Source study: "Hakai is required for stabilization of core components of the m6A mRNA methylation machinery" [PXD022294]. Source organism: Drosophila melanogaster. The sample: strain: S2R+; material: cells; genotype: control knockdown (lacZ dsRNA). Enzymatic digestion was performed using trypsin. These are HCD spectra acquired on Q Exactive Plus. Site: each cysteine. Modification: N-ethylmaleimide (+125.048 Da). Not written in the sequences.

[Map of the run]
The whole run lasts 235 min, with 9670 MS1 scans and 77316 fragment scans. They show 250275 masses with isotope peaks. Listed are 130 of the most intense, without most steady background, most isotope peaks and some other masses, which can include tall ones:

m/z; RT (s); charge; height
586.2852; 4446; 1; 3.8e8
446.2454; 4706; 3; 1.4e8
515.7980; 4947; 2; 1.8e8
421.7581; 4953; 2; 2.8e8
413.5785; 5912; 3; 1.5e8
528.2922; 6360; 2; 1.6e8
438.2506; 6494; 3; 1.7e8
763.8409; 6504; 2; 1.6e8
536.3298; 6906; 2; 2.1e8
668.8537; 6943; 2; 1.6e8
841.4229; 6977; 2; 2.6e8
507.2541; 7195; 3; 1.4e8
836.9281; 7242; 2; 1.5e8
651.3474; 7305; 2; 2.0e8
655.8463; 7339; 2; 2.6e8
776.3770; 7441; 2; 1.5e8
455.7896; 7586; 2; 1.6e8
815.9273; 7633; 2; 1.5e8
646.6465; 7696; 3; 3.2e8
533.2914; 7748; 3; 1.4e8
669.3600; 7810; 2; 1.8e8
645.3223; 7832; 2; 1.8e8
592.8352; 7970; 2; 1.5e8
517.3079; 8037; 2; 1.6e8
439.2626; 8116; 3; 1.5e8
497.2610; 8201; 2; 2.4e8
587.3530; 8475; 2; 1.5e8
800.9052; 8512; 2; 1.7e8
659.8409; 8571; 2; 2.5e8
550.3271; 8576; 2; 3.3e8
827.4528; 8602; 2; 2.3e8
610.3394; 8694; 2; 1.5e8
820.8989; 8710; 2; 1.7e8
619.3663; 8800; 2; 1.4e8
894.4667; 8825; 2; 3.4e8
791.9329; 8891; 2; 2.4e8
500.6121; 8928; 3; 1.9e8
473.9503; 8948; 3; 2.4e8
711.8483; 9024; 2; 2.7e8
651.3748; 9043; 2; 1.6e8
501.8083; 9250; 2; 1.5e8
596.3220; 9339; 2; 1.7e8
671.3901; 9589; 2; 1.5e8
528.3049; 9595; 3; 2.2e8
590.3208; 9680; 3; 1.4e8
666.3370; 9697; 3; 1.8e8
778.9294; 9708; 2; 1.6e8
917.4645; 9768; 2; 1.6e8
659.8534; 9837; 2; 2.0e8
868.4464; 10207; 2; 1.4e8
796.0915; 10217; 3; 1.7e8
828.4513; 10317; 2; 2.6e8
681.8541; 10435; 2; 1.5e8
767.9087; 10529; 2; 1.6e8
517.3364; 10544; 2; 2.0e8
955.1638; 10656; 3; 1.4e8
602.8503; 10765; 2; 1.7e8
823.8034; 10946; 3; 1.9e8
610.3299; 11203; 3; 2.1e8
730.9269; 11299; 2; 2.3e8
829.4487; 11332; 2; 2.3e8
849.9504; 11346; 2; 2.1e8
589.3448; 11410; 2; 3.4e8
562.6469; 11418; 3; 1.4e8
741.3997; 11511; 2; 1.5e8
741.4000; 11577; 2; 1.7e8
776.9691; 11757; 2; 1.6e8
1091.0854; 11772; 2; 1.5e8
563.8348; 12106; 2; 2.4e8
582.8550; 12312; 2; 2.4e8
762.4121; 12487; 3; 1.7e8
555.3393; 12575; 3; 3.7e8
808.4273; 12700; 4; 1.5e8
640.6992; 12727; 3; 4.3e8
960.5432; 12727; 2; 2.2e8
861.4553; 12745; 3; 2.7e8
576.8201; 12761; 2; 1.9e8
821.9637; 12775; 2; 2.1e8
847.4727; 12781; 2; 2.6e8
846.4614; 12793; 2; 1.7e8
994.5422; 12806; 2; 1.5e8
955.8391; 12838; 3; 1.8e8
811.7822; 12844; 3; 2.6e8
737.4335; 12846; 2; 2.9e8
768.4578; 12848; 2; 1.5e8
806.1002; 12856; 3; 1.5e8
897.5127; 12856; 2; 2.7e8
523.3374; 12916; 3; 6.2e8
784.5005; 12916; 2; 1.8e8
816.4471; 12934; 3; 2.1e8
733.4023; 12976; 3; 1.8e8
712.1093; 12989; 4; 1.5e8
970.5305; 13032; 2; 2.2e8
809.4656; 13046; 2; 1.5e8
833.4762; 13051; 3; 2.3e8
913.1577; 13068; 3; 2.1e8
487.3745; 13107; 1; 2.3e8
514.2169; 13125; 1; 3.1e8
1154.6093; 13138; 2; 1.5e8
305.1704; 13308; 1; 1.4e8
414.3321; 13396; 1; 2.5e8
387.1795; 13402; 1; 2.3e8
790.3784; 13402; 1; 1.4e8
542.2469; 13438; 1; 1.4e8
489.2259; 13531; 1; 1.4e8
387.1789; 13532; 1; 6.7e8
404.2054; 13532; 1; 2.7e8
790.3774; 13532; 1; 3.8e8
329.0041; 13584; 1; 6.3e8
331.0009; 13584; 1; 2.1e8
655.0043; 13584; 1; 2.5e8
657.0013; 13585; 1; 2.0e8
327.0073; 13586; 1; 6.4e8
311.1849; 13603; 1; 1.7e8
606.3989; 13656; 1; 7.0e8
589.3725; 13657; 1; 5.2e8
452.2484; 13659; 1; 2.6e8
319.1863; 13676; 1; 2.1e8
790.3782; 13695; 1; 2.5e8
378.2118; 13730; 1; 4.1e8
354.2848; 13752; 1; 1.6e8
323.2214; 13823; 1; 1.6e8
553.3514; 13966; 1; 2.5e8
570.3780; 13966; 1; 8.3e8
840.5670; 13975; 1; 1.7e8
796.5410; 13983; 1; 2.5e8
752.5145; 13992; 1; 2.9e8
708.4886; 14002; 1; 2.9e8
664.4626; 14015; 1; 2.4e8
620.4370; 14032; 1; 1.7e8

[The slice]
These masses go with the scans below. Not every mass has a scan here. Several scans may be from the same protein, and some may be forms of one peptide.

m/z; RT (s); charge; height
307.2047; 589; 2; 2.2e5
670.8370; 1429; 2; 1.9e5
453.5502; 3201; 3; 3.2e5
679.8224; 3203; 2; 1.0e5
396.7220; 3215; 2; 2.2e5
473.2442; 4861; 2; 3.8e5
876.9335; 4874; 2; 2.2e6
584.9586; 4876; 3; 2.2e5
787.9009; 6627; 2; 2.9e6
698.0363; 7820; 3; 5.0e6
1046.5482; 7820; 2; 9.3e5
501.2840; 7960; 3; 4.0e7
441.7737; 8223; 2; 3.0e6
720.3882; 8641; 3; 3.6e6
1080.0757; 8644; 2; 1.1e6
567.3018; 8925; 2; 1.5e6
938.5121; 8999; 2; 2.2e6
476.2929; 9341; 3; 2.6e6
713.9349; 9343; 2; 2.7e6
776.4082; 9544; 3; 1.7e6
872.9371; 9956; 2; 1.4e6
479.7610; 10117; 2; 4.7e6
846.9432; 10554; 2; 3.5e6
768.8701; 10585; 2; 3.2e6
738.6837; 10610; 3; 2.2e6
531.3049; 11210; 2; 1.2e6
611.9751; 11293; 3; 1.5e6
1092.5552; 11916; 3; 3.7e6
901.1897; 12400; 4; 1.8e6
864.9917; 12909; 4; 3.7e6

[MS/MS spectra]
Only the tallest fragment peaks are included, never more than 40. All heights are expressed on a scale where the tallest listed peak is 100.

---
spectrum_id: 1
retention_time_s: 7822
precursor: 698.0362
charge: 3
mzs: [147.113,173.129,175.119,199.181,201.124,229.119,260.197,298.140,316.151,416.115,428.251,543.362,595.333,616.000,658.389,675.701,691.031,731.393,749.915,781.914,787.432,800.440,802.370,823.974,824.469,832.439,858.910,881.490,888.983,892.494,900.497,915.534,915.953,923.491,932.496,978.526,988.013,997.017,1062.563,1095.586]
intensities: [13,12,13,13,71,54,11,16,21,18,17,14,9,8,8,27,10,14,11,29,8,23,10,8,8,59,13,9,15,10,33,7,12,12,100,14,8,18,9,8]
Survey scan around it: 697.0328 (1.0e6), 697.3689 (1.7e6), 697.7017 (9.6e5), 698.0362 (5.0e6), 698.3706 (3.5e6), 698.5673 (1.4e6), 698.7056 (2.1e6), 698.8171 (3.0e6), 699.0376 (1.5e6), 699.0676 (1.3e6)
Best match: VESLTTTNALM[Oxidation]KEDLAIAR (near certain)
Protein: Uncharacterized protein, isoform G (CG14261, A0A0B4LHR8)
Assignments: 175.119 [y1], 201.124 [a2], 229.119 [b2], 298.140 [b3-H2O], 316.151 [b3], 543.362 [y5], 658.389 [y6], 731.393 [y13^2], 749.915 [y14-CH4SO^2], 781.914 [y14^2], 787.432 [y7], 800.440 [y15-CH4SO^2], 832.439 [y15^2], 888.983 [y16^2], 900.497 [y17-CH4SO^2], 915.534 [y8], 923.491 [y17-H2O^2], 932.496 [y17^2], 988.013 [y18-H2O^2], 997.017 [y18^2], 1062.563 [y9]

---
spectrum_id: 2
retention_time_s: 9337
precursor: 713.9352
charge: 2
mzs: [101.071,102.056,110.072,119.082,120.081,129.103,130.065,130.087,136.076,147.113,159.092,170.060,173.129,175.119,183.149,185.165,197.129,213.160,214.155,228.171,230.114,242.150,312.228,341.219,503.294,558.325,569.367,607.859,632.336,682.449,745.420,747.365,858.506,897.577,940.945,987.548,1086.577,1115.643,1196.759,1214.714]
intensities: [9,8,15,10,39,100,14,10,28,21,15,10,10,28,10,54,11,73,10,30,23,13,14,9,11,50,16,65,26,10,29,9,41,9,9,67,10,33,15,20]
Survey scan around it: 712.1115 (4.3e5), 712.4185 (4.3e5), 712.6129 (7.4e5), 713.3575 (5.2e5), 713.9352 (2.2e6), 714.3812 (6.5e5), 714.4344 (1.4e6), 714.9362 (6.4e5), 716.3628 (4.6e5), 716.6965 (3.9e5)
Best match: LVVKELLEQSLR (near certain)
Protein: Uncharacterized protein, isoform G (CG14261, A0A0B4LHR8)
Assignments: 101.071 [immonium Q], 102.056 [immonium E], 175.119 [y1], 185.165 [a2], 213.160 [b2], 228.171 [int(VK)], 312.228 [b3], 503.294 [y4], 558.325 [y9^2], 569.367 [b5], 607.859 [y10^2], 632.336 [y5], 682.449 [b6], 745.420 [y6], 858.506 [y7], 987.548 [y8], 1115.643 [y9], 1214.714 [y10]

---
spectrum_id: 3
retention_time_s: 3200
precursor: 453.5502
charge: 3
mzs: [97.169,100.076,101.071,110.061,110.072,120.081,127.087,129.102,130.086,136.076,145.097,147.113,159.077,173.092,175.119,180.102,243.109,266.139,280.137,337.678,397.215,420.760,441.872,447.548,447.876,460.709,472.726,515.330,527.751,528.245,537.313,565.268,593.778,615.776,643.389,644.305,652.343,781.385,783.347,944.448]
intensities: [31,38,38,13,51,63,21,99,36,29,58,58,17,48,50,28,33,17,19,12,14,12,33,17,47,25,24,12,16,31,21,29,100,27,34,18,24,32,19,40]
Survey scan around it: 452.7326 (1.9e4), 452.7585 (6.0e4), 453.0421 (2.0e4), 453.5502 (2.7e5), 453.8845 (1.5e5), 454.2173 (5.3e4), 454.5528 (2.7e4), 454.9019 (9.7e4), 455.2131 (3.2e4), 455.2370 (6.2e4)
Best match: ATGGQYEDSFKR (near certain)
Protein: Sponge, isoform E (spg, Q9VAS8)
Assignments: 101.071 [immonium Q], 120.081 [immonium F], 136.076 [immonium Y], 145.097 [a2], 159.077 [int(TG)], 173.092 [b2], 175.119 [y1], 243.109 [int(GGQ)], 447.548 [prec-H2O^3], 447.876 [prec-NH3^3], 472.726 [y7^2], 527.751 [y8-H2O^2], 528.245 [y8-NH3^2], 537.313 [y4], 565.268 [y9^2], 593.778 [y10^2], 644.305 [y11^2], 652.343 [y5], 781.385 [y6], 944.448 [y7]

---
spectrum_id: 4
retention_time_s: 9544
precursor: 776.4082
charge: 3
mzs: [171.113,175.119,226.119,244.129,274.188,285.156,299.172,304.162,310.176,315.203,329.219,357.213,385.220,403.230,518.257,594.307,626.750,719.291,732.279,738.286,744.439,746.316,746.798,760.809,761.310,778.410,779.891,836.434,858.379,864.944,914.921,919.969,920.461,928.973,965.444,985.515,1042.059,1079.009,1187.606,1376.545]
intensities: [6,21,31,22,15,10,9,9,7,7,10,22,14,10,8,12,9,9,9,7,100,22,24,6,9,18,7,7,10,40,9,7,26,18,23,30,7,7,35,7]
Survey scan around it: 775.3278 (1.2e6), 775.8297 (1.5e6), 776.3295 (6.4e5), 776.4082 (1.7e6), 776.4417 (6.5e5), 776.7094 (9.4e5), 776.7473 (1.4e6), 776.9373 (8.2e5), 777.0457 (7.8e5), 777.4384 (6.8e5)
Best match: GSVIIQGLEEIPVHSKDDVYK as its M+1 isotope (very likely)
Protein: Kinesin-like protein Klp61F (Klp61F, P46863)
Assignments: 171.113 [int(GL)], 226.119 [b3-H2O], 244.129 [b3], 299.172 [int(IQG)], 310.176 [y2], 329.219 [a4], 357.213 [b4], 594.307 [y10^2], 779.891 [y13^2], 836.434 [y14^2], 864.944 [y15^2], 919.969 [y16-H2O^2], 920.461 [y16-NH3^2], 928.973 [y16^2], 985.515 [y17^2], 1042.059 [y18^2], 1187.606 [y10]

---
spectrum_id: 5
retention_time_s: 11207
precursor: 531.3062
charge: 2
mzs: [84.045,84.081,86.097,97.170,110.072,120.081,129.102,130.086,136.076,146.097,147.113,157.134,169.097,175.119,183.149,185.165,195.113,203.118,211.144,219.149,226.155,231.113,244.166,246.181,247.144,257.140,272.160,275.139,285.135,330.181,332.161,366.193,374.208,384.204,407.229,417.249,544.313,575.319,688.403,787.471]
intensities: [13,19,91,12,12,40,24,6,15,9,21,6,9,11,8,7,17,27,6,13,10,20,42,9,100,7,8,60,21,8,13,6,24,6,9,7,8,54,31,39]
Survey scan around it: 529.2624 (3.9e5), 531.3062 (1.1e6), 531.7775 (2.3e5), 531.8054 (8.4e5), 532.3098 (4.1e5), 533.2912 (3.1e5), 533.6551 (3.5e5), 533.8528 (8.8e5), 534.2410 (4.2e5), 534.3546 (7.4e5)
Best match: unidentified

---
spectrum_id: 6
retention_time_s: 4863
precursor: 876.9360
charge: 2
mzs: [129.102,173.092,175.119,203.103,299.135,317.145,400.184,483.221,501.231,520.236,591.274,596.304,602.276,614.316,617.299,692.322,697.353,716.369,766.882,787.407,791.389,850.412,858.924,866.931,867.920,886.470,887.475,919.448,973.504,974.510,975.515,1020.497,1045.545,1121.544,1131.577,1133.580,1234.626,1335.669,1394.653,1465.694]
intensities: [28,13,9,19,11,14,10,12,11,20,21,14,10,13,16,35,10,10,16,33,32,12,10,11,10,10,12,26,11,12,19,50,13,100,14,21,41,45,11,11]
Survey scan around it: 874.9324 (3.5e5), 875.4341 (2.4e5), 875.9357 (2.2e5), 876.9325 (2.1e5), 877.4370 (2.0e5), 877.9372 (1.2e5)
Best match: TTSQTLTTQVTASEER (near certain)
Protein: Uncharacterized protein, isoform G (CG14261, A0A0B4LHR8)
Assignments: 173.092 [int(TA)], 175.119 [y1], 203.103 [b2], 299.135 [int(TSQ-H2O)], 317.145 [int(TSQ)], 400.184 [b4-H2O], 501.231 [b5-H2O], 520.236 [y4], 591.274 [y5], 614.316 [b6-H2O], 692.322 [y6], 766.882 [y14-H2O^2], 791.389 [y7], 919.448 [y8], 1020.497 [y9], 1121.544 [y10], 1234.626 [y11], 1335.669 [y12]

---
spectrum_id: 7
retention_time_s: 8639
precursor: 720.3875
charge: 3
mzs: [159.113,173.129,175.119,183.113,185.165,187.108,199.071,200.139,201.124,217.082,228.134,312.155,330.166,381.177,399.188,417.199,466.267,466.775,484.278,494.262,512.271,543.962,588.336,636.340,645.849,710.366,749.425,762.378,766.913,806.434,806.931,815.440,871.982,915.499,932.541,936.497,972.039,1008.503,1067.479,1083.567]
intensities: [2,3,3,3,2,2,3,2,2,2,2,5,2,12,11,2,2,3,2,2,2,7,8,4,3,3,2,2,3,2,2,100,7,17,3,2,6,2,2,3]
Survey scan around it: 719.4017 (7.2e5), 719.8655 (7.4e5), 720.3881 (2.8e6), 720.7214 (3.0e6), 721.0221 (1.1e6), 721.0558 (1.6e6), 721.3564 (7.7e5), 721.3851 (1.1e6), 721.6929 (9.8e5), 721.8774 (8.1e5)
Best match: ESLSIPLEDTAAPPVPNRPR (near certain)
Protein: Sponge, isoform E (spg, Q9VAS8)
Assignments: 173.129 [int(SL-CO)], 175.119 [y1], 183.113 [int(SL-H2O)], 199.071 [b2-H2O], 201.124 [int(SL)], 217.082 [b2], 312.155 [b3-H2O], 330.166 [b3], 399.188 [b4-H2O], 417.199 [b4], 466.775 [y8^2], 512.271 [b5-H2O], 588.336 [y11^2], 645.849 [y12^2], 710.366 [y13^2], 766.913 [y14^2], 806.434 [y15-H2O^2], 806.931 [y15-NH3^2], 815.440 [y15^2], 871.982 [y16^2], 915.499 [y17^2], 932.541 [y8], 972.039 [y18^2]

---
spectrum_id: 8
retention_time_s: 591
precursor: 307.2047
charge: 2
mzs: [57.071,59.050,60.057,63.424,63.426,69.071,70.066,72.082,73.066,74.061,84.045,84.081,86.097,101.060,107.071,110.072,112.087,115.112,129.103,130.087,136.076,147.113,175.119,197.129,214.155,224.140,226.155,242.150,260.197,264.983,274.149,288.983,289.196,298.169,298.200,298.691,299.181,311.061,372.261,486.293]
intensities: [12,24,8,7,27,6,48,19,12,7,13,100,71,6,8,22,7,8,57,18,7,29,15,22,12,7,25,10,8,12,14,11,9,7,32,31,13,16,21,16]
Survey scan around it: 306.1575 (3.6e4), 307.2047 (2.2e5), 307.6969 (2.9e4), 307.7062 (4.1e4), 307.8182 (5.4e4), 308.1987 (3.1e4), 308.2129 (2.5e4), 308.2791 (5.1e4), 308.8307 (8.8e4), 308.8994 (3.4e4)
Best match: no peptide assigned

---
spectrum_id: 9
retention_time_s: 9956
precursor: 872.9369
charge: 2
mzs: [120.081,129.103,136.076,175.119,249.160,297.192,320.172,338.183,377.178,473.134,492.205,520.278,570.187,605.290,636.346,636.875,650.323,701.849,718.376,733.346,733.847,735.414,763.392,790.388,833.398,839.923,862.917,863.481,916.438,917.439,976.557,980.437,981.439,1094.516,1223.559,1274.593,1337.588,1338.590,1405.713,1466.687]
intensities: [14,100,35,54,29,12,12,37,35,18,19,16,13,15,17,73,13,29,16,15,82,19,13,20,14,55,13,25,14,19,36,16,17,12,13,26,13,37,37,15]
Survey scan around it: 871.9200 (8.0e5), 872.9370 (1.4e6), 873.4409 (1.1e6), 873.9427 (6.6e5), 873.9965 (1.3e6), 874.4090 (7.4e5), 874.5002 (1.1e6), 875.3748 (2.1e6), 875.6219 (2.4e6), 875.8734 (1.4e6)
Best match: CEDPAKLQVANYLR (near certain)
Protein: Sponge, isoform E (spg, Q9VAS8)
Assignments: 136.076 [immonium Y], 175.119 [y1], 297.192 [int(PAK)], 473.134 [b3], 570.187 [b4], 636.346 [y5], 636.875 [y11^2], 735.414 [y6], 863.481 [y7], 976.557 [y8]
Probable second peptide in the scan: YLKDEIM[Oxidation]DIIDSDR (2+, m/z 871.42): 377.178 [y3], 492.205 [y4], 520.278 [b4], 605.290 [y5], 718.376 [y6], 833.398 [y7], 980.437 [y8], 1337.588 [y11]

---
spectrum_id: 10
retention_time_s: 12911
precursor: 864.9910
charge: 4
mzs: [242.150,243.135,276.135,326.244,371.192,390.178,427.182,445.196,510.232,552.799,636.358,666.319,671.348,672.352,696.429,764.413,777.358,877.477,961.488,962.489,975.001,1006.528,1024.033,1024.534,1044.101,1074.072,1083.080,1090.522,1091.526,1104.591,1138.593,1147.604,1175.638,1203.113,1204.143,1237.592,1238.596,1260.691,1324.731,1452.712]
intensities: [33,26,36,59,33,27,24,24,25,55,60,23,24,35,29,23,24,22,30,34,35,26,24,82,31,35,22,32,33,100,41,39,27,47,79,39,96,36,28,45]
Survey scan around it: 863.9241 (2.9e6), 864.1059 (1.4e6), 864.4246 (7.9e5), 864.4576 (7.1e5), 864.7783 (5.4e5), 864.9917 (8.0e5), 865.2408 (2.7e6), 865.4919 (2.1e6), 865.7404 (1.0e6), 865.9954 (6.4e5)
Best match: VLILEQIQILEQALELHGQLAPSGVQPLHNR (very likely)
Protein: Sponge, isoform E (spg, Q9VAS8)
Assignments: 242.150 [int(QI)], 243.135 [int(LE)], 326.244 [b3], 371.192 [int(LEQ)], 552.799 [y10^2], 636.358 [y5], 696.429 [b6], 764.413 [y6], 1074.072 [y20-H2O^2], 1083.080 [y20^2], 1104.591 [y10], 1138.593 [y21-H2O^2], 1147.604 [y21^2], 1175.638 [y11], 1204.143 [y22^2], 1260.691 [y23^2]

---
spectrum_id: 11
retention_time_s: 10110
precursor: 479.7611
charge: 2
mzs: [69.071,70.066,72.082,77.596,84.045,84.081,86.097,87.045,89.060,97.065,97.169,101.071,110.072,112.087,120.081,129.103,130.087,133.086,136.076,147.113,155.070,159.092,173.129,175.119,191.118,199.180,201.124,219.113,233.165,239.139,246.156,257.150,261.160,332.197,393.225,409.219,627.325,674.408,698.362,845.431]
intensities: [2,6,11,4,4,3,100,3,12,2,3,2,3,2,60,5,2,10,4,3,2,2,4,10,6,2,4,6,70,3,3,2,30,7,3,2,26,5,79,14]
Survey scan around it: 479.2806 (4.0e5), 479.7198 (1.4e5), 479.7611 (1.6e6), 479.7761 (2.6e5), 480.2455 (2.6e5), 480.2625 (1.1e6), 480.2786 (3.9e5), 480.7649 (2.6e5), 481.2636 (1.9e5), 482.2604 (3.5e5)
Best match: LFAFSFAR (near certain)
Protein: Sponge, isoform E (spg, Q9VAS8)
Assignments: 86.097 [immonium L/I], 112.087 [immonium R-NH3], 120.081 [immonium F], 175.119 [y1], 191.118 [int(FA-CO)], 219.113 [int(FA)], 233.165 [a2], 246.156 [y2], 261.160 [b2], 332.197 [b3], 393.225 [y3], 627.325 [y5], 698.362 [y6], 845.431 [y7]

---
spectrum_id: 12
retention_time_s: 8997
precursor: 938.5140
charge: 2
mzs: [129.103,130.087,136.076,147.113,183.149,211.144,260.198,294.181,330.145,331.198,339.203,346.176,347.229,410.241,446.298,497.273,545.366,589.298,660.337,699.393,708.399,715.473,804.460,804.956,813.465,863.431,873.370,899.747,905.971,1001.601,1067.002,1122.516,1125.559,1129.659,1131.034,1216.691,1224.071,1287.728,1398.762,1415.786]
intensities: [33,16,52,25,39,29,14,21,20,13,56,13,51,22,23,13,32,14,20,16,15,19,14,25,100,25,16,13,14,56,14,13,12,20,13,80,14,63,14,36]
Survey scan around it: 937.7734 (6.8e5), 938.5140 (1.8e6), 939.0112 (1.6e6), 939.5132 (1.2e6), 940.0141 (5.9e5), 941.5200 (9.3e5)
Best match: YSPIQASQGTQGIVVSLK (near certain)
Protein: Sponge, isoform E (spg, Q9VAS8)
Assignments: 129.103 [y1-H2O], 130.087 [y1-NH3], 136.076 [immonium Y], 147.113 [y1], 183.149 [int(PI-CO)], 211.144 [int(PI)], 260.198 [y2], 330.145 [b3-H2O], 339.203 [int(PIQ)], 347.229 [y3], 410.241 [int(PIQA)], 446.298 [y4], 497.273 [int(PIQAS)], 545.366 [y5], 589.298 [b5], 660.337 [b6], 699.393 [y14-H2O^2], 708.399 [y14^2], 715.473 [y7], 804.460 [y16-H2O^2], 804.956 [y16-NH3^2], 813.465 [y16^2], 1001.601 [y10], 1129.659 [y11], 1216.691 [y12], 1287.728 [y13], 1398.762 [y14-NH3], 1415.786 [y14]

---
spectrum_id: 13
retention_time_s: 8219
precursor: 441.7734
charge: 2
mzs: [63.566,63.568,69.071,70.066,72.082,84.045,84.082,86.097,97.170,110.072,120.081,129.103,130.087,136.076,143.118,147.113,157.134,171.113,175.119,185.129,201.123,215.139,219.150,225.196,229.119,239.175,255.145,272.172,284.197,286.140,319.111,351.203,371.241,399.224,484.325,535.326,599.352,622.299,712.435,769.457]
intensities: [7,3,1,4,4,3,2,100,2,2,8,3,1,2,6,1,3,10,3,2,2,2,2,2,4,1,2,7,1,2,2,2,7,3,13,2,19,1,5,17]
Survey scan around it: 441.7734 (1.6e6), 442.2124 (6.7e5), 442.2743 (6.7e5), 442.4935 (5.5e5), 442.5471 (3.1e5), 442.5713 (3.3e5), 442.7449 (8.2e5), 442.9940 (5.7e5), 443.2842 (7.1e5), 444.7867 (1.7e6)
Best match: LGLDLVPR (near certain)
Protein: Sponge, isoform E (spg, Q9VAS8)
Assignments: 70.066 [immonium P], 72.082 [immonium V], 86.097 [immonium L/I], 143.118 [a2], 171.113 [b2], 175.119 [y1], 201.123 [int(LD-CO)], 229.119 [int(LD)], 255.145 [y2-NH3], 272.172 [y2], 284.197 [b3], 286.140 [int(GLD)], 371.241 [y3], 399.224 [b4], 484.325 [y4], 599.352 [y5], 712.435 [y6], 769.457 [y7]

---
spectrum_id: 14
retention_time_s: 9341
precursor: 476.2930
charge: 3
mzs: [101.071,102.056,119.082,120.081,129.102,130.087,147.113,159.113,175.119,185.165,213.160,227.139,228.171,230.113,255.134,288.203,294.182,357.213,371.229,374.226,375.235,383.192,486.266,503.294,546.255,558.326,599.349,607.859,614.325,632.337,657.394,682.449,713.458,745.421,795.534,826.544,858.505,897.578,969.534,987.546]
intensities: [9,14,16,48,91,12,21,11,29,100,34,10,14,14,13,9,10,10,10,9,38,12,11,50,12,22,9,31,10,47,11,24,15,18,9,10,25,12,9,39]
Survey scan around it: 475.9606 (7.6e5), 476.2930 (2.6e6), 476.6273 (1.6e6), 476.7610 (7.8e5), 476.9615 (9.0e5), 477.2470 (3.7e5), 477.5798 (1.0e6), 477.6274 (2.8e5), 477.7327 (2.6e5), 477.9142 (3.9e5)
The same neutral mass as scan 2, in a different charge state and at about the same time. Shared peaks include that scan's y1, y4, y5, y6, y7, y8, y9^2 and y10^2.
Best match: LVVKELLEQSLR (near certain)
Protein: Uncharacterized protein, isoform G (CG14261, A0A0B4LHR8)
Assignments: 101.071 [immonium Q], 102.056 [immonium E], 175.119 [y1], 185.165 [a2], 213.160 [b2], 228.171 [int(VK)], 288.203 [y2], 357.213 [int(VKE)], 371.229 [int(KEL)], 375.235 [y3], 486.266 [y4-NH3], 503.294 [y4], 558.326 [y9^2], 599.349 [y10-NH3^2], 607.859 [y10^2], 614.325 [y5-H2O], 632.337 [y5], 657.394 [y11^2], 682.449 [b6], 745.421 [y6], 795.534 [b7], 858.505 [y7], 969.534 [y8-H2O], 987.546 [y8]

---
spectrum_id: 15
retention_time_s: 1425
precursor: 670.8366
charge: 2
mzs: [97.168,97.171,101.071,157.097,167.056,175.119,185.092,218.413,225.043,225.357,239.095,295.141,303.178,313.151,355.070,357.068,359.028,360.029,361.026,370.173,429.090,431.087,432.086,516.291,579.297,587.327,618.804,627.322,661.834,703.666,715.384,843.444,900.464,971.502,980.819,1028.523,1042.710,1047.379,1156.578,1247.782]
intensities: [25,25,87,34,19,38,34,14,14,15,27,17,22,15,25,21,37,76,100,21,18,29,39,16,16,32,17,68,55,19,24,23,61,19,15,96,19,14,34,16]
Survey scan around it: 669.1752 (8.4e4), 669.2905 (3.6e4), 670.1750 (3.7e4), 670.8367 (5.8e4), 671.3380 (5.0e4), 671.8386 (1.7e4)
Best match: SPQGAGQQANVQR (near certain)
Protein: Sponge, isoform E (spg, Q9VAS8)
Assignments: 101.071 [immonium Q], 157.097 [a2], 175.119 [y1], 185.092 [b2], 295.141 [b3-H2O], 303.178 [y2], 313.151 [b3], 370.173 [b4], 516.291 [y4], 587.327 [y5], 618.804 [y12-NH3^2], 627.322 [y12^2], 661.834 [prec-H2O^2], 715.384 [y6], 843.444 [y7], 900.464 [y8], 971.502 [y9], 1028.523 [y10], 1156.578 [y11]

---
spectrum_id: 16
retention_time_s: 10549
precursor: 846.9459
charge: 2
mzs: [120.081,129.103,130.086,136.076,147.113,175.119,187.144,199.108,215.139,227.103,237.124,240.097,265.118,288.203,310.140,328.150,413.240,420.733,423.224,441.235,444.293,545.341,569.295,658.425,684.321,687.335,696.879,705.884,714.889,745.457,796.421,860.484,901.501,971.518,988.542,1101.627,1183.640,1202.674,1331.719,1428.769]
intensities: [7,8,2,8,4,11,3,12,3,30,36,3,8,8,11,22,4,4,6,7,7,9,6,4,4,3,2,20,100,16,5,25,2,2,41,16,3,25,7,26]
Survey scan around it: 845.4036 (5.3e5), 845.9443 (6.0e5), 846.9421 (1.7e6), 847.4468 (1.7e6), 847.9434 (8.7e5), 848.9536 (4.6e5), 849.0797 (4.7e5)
Best match: TYPETIQDSLTGVLR (near certain)
Protein: Sponge, isoform E (spg, Q9VAS8)
Assignments: 136.076 [immonium Y], 175.119 [y1], 187.144 [int(TI-CO)], 199.108 [int(PE-CO)], 215.139 [int(TI)], 227.103 [int(PE)], 237.124 [a2], 265.118 [b2], 288.203 [y2], 310.140 [int(PET-H2O)], 328.150 [int(PET)], 441.235 [int(PETI)], 444.293 [y4], 545.341 [y5], 569.295 [int(PETIQ)], 658.425 [y6], 684.321 [int(PETIQD)], 687.335 [b6-H2O], 705.884 [y13-H2O^2], 714.889 [y13^2], 745.457 [y7], 796.421 [y14^2], 860.484 [y8], 971.518 [y9-NH3], 988.542 [y9], 1101.627 [y10], 1202.674 [y11], 1331.719 [y12], 1428.769 [y13]

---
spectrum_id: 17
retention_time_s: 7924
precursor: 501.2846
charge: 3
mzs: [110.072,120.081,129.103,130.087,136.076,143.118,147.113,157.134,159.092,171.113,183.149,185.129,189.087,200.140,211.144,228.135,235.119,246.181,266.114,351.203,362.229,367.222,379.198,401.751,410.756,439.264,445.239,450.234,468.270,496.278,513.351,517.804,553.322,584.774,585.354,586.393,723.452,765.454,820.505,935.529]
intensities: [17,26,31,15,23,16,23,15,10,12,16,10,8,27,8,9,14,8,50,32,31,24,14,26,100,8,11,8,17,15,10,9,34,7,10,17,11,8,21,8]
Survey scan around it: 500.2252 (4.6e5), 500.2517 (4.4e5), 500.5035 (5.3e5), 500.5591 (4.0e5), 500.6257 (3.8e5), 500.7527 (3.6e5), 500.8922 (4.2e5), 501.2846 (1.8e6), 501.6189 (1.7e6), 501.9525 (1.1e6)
Best match: EGPLAVDPHGIGIVK (near certain)
Protein: Sponge, isoform E (spg, Q9VAS8)
Assignments: 110.072 [immonium H], 129.103 [y1-H2O], 130.087 [y1-NH3], 143.118 [int(AV-CO)], 147.113 [y1], 157.134 [int(LA-CO)], 171.113 [int(AV)], 183.149 [int(PL-CO)], 185.129 [int(LA)], 211.144 [int(PL)], 228.135 [int(GIG)], 235.119 [int(PH)], 246.181 [y2], 266.114 [b3-H2O], 362.229 [y7^2], 379.198 [b4-H2O], 410.756 [y8^2], 439.264 [y13^3], 450.234 [b5-H2O], 468.270 [y9^2], 496.278 [int(PLAVD)], 517.804 [y10^2], 553.322 [y11^2], 586.393 [y6], 723.452 [y7], 820.505 [y8], 935.529 [y9]

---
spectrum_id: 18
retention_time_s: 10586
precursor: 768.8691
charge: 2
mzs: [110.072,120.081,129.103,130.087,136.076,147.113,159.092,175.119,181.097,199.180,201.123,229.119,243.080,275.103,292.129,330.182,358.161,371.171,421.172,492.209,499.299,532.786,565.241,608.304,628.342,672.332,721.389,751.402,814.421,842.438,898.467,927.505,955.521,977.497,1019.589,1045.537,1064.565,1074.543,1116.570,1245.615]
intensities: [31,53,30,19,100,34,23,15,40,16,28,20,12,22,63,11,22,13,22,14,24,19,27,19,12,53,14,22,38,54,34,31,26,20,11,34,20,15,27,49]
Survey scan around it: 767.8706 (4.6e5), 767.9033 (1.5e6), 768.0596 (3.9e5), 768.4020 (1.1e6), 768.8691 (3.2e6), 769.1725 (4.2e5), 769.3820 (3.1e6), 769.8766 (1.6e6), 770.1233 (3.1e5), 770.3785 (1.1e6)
Best match: YQEAFFSEQFLK (near certain)
Protein: Sponge, isoform E (spg, Q9VAS8)
Assignments: 120.081 [immonium F], 129.103 [y1-H2O], 130.087 [y1-NH3], 136.076 [immonium Y], 147.113 [y1], 275.103 [b2-NH3], 292.129 [b2], 421.172 [b3], 492.209 [b4], 751.402 [y6], 898.467 [y7], 1045.537 [y8], 1116.570 [y9], 1245.615 [y10]

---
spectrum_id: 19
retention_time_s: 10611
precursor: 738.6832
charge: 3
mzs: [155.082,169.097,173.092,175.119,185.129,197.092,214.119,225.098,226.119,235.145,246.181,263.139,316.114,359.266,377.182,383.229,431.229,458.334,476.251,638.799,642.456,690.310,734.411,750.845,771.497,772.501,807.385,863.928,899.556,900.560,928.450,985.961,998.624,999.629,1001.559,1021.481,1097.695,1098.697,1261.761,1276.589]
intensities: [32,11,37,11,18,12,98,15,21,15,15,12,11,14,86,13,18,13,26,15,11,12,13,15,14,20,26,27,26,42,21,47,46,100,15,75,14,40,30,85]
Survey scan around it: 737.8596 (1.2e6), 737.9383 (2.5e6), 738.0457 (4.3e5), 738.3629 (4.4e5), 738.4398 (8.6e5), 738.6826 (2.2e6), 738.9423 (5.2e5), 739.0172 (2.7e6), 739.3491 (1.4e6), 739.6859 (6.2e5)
Best match: ATADELLSHPFLNDCSEVK (near certain)
Protein: non-specific serine/threonine protein kinase (Pak3, A0A0B4KGS4)
Assignments: 155.082 [b2-H2O], 173.092 [b2], 226.119 [b3-H2O], 246.181 [y2], 316.114 [int(ADE)], 638.799 [y10^2], 690.310 [y5], 750.845 [y12^2], 807.385 [y13^2], 863.928 [y14^2], 928.450 [y15^2], 985.961 [y16^2], 1021.481 [y17^2], 1276.589 [y10]
Probable second peptide in the scan: VNYVVQEAIVVIK (2+, m/z 737.44): 214.119 [b2], 359.266 [y3], 377.182 [b3], 458.334 [y4], 476.251 [b4], 642.456 [y6], 771.497 [y7], 899.556 [y8], 998.624 [y9], 1097.695 [y10]

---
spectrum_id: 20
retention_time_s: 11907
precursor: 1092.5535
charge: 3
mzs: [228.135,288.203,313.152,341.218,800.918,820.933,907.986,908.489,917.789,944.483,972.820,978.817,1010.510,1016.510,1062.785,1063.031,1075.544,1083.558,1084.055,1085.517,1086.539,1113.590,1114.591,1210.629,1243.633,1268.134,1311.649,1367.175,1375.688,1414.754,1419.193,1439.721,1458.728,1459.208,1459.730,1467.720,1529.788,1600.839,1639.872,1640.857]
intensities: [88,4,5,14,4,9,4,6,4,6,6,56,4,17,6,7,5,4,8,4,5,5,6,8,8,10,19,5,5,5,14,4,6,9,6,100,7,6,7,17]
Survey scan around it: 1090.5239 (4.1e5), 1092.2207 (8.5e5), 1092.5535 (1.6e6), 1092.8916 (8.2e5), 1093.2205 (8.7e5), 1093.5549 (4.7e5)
Best match: none found

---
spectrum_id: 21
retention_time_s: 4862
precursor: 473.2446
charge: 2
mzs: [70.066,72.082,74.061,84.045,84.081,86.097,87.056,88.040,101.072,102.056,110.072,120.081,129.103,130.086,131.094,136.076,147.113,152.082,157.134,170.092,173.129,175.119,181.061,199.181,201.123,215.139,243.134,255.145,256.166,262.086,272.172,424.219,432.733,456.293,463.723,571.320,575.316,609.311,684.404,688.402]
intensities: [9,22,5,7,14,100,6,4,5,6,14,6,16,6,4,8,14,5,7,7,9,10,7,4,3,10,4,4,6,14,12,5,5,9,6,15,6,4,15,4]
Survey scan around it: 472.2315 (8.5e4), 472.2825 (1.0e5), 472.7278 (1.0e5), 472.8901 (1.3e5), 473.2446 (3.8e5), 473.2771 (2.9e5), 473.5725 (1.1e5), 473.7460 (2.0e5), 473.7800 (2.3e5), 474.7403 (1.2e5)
Best match: NM[Oxidation]LDAIPR (near certain)
Protein: Sponge, isoform E (spg, Q9VAS8)
Assignments: 70.066 [immonium P], 86.097 [immonium L/I], 87.056 [a1], 88.040 [immonium D], 175.119 [y1], 255.145 [y2-NH3], 262.086 [b2], 272.172 [y2], 456.293 [y4], 571.320 [y5], 684.404 [y6]

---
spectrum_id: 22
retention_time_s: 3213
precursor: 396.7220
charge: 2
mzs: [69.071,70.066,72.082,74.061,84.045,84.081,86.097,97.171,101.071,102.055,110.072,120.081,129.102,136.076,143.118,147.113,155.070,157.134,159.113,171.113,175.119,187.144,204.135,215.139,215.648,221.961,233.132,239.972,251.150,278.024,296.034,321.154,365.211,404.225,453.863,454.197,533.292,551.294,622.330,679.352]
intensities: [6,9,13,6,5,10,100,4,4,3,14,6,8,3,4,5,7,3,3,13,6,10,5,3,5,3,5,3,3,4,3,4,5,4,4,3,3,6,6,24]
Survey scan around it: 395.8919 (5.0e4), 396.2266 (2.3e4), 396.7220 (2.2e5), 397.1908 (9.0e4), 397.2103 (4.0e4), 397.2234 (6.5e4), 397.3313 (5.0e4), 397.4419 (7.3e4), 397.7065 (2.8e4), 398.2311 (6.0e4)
Best match: IGAFTQR (near certain)
Protein: Sponge, isoform E (spg, Q9VAS8)
Assignments: 74.061 [immonium T], 84.045 [immonium Q-NH3], 86.097 [immonium L/I], 101.071 [immonium Q], 120.081 [immonium F], 143.118 [a2], 171.113 [b2], 175.119 [y1], 404.225 [y3], 551.294 [y4], 622.330 [y5], 679.352 [y6]

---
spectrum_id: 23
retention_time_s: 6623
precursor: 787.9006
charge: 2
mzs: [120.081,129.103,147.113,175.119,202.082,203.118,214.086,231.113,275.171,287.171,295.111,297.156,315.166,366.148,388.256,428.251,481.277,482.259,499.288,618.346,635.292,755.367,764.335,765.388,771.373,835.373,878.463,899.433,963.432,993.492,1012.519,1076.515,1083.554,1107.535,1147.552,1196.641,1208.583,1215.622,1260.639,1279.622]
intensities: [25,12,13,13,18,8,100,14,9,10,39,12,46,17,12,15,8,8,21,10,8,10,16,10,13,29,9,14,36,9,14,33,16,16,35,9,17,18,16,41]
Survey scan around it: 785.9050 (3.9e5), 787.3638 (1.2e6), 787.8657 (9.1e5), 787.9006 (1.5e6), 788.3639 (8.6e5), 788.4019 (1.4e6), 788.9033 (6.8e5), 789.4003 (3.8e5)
Best match: NSLLALQAENQAM[Oxidation]R (near certain)
Protein: Uncharacterized protein, isoform G (CG14261, A0A0B4LHR8)
Assignments: 175.119 [y1], 202.082 [b2], 287.171 [a3], 297.156 [b3-H2O], 315.166 [b3], 428.251 [b4], 481.277 [b5-H2O], 482.259 [b5-NH3], 499.288 [b5], 635.292 [y5], 764.335 [y6], 771.373 [y7-CH4SO], 835.373 [y7], 899.433 [y8-CH4SO], 963.432 [y8], 1012.519 [y9-CH4SO], 1076.515 [y9], 1083.554 [y10-CH4SO], 1147.552 [y10], 1196.641 [y11-CH4SO], 1260.639 [y11]
Probable second peptide in the scan: FM[Oxidation]ATNDLM[Oxidation]TELQK (2+, m/z 787.37): 147.113 [y1], 275.171 [y2], 295.111 [b2], 366.148 [b3], 388.256 [y3], 618.346 [y5], 878.463 [y7], 993.492 [y8], 1107.535 [y9], 1208.583 [y10], 1279.622 [y11]

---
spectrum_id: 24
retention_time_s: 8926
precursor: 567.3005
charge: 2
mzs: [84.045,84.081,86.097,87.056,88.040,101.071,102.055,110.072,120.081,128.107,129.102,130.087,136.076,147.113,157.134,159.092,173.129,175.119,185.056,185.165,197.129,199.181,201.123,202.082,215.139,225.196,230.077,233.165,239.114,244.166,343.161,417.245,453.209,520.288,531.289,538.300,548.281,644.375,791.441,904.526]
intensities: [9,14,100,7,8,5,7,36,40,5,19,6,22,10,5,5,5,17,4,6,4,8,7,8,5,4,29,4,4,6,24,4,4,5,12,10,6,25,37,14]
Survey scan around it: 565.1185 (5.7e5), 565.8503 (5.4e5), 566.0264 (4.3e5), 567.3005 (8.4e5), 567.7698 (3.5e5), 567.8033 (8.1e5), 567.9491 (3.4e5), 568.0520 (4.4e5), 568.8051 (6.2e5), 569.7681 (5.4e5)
Best match: NDLFLNLER (near certain)
Protein: Sponge, isoform E (spg, Q9VAS8)
Assignments: 84.045 [immonium E-H2O], 86.097 [immonium L/I], 87.056 [a1], 88.040 [immonium D], 102.055 [immonium E], 120.081 [immonium F], 175.119 [y1], 202.082 [a2], 230.077 [b2], 343.161 [b3], 417.245 [y3], 531.289 [y4], 644.375 [y5], 791.441 [y6], 904.526 [y7]

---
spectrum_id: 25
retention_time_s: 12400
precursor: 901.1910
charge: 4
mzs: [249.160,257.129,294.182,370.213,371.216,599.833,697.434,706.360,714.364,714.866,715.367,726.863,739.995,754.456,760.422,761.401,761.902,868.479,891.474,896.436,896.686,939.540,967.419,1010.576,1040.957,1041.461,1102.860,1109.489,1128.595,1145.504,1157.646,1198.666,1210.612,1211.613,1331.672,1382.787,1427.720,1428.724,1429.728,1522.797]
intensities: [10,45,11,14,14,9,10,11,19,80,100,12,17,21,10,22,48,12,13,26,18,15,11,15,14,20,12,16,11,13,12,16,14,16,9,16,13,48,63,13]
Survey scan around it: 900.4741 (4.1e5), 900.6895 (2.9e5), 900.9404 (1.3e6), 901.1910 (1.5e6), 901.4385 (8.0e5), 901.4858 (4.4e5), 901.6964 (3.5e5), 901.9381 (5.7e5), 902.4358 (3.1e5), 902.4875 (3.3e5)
Best match: RPFGVGVLSLGDIAHFDSSLEQSSDEREYNFK as its M+2 isotope (toss-up)
Protein: Sponge, isoform E (spg, Q9VAS8), if the peptide is right
Assignments: 294.182 [y2], 599.833 [b12^2], 739.995 [y18^3], 760.422 [b15^2], 891.474 [b17^2], 896.436 [prec-NH3^4], 896.686 [prec-NH3^4 13C], 967.419 [y16^2], 1040.957 [y17^2], 1041.461 [y17^2 13C], 1102.860 [b30^3], 1109.489 [y18^2], 1198.666 [b12], 1382.787 [b14]

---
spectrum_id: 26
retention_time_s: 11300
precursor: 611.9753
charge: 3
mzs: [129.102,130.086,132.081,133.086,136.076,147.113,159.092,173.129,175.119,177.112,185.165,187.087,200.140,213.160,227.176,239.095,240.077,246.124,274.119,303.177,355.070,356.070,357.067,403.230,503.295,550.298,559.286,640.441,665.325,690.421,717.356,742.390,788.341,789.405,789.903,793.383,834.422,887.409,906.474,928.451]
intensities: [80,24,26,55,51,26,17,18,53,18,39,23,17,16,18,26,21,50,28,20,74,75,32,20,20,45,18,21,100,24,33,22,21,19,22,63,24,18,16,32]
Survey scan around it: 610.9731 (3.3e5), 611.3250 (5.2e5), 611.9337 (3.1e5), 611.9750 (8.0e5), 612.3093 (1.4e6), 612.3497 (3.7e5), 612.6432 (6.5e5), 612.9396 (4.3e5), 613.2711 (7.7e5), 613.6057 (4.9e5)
Best match: SWDKLSPNLQDFLDR (near certain)
Protein: non-specific serine/threonine protein kinase (Pak3, A0A0B4KGS4)
Assignments: 159.092 [immonium W], 175.119 [y1], 246.124 [a2], 274.119 [b2], 403.230 [y3], 550.298 [y4], 559.286 [y9^2], 665.325 [y5], 717.356 [b6], 793.383 [y6], 906.474 [y7], 928.451 [b8]

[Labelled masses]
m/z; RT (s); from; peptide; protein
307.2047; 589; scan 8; unlabelled; -
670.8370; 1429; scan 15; SPQGAGQQANVQR; spg
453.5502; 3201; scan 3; ATGGQYEDSFKR; spg
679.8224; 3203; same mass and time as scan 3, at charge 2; ATGGQYEDSFKR; spg
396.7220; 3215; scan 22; IGAFTQR; spg
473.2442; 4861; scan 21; NM[Oxidation]LDAIPR; spg
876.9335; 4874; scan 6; TTSQTLTTQVTASEER; Uncharacterized protein, isoform G (A0A0B4LHR8)
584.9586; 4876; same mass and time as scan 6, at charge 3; TTSQTLTTQVTASEER; Uncharacterized protein, isoform G (A0A0B4LHR8)
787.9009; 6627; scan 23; NSLLALQAENQAM[Oxidation]R; Uncharacterized protein, isoform G (A0A0B4LHR8)
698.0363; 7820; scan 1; VESLTTTNALM[Oxidation]KEDLAIAR; Uncharacterized protein, isoform G (A0A0B4LHR8)
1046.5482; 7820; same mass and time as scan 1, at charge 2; VESLTTTNALM[Oxidation]KEDLAIAR; Uncharacterized protein, isoform G (A0A0B4LHR8)
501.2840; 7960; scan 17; EGPLAVDPHGIGIVK; spg
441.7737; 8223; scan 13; LGLDLVPR; spg
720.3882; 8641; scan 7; ESLSIPLEDTAAPPVPNRPR; spg
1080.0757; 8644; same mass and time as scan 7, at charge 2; ESLSIPLEDTAAPPVPNRPR; spg
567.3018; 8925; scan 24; NDLFLNLER; spg
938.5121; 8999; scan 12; YSPIQASQGTQGIVVSLK; spg
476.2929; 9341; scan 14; LVVKELLEQSLR; Uncharacterized protein, isoform G (A0A0B4LHR8)
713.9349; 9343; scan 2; LVVKELLEQSLR; Uncharacterized protein, isoform G (A0A0B4LHR8)
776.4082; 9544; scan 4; GSVIIQGLEEIPVHSKDDVYK as its M+1 isotope; Klp61F
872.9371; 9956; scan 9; CEDPAKLQVANYLR; spg
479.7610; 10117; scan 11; LFAFSFAR; spg
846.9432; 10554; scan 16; TYPETIQDSLTGVLR; spg
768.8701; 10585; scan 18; YQEAFFSEQFLK; spg
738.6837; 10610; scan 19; ATADELLSHPFLNDCSEVK; Pak3
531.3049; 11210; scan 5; unlabelled; -
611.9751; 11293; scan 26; SWDKLSPNLQDFLDR; Pak3
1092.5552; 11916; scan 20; unlabelled; -
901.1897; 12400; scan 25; RPFGVGVLSLGDIAHFDSSLEQSSDEREYNFK as its M+2 isotope (uncertain); spg, if the peptide is right
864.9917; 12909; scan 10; VLILEQIQILEQALELHGQLAPSGVQPLHNR; spg

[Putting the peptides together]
- Scans 1, 2, 6, 14 and 23: 4 peptides of Uncharacterized protein, isoform G (CG14261, A0A0B4LHR8). These scans cover residues 291-302, 512-544 and 683-698 of its 877 residues.
- Scans 3, 7, 9, 10, 11, 12, 13, 15, 16, 17, 18, 21, 22 and 24: 14 peptides of Sponge, isoform E (spg, Q9VAS8). These scans cover residues 144-166, 360-377, 416-424, 516-523, 544-557, 608-622, 741-752, 806-813, 1365-1371, 1541-1565, 1568-1598 and 1685-1704 of its 2187 residues. Scan 25 may belong here too.
- Scans 19 and 26: 2 peptides of non-specific serine/threonine protein kinase (Pak3, A0A0B4KGS4). These scans cover residues 510-524 and 534-552 of its 583 residues.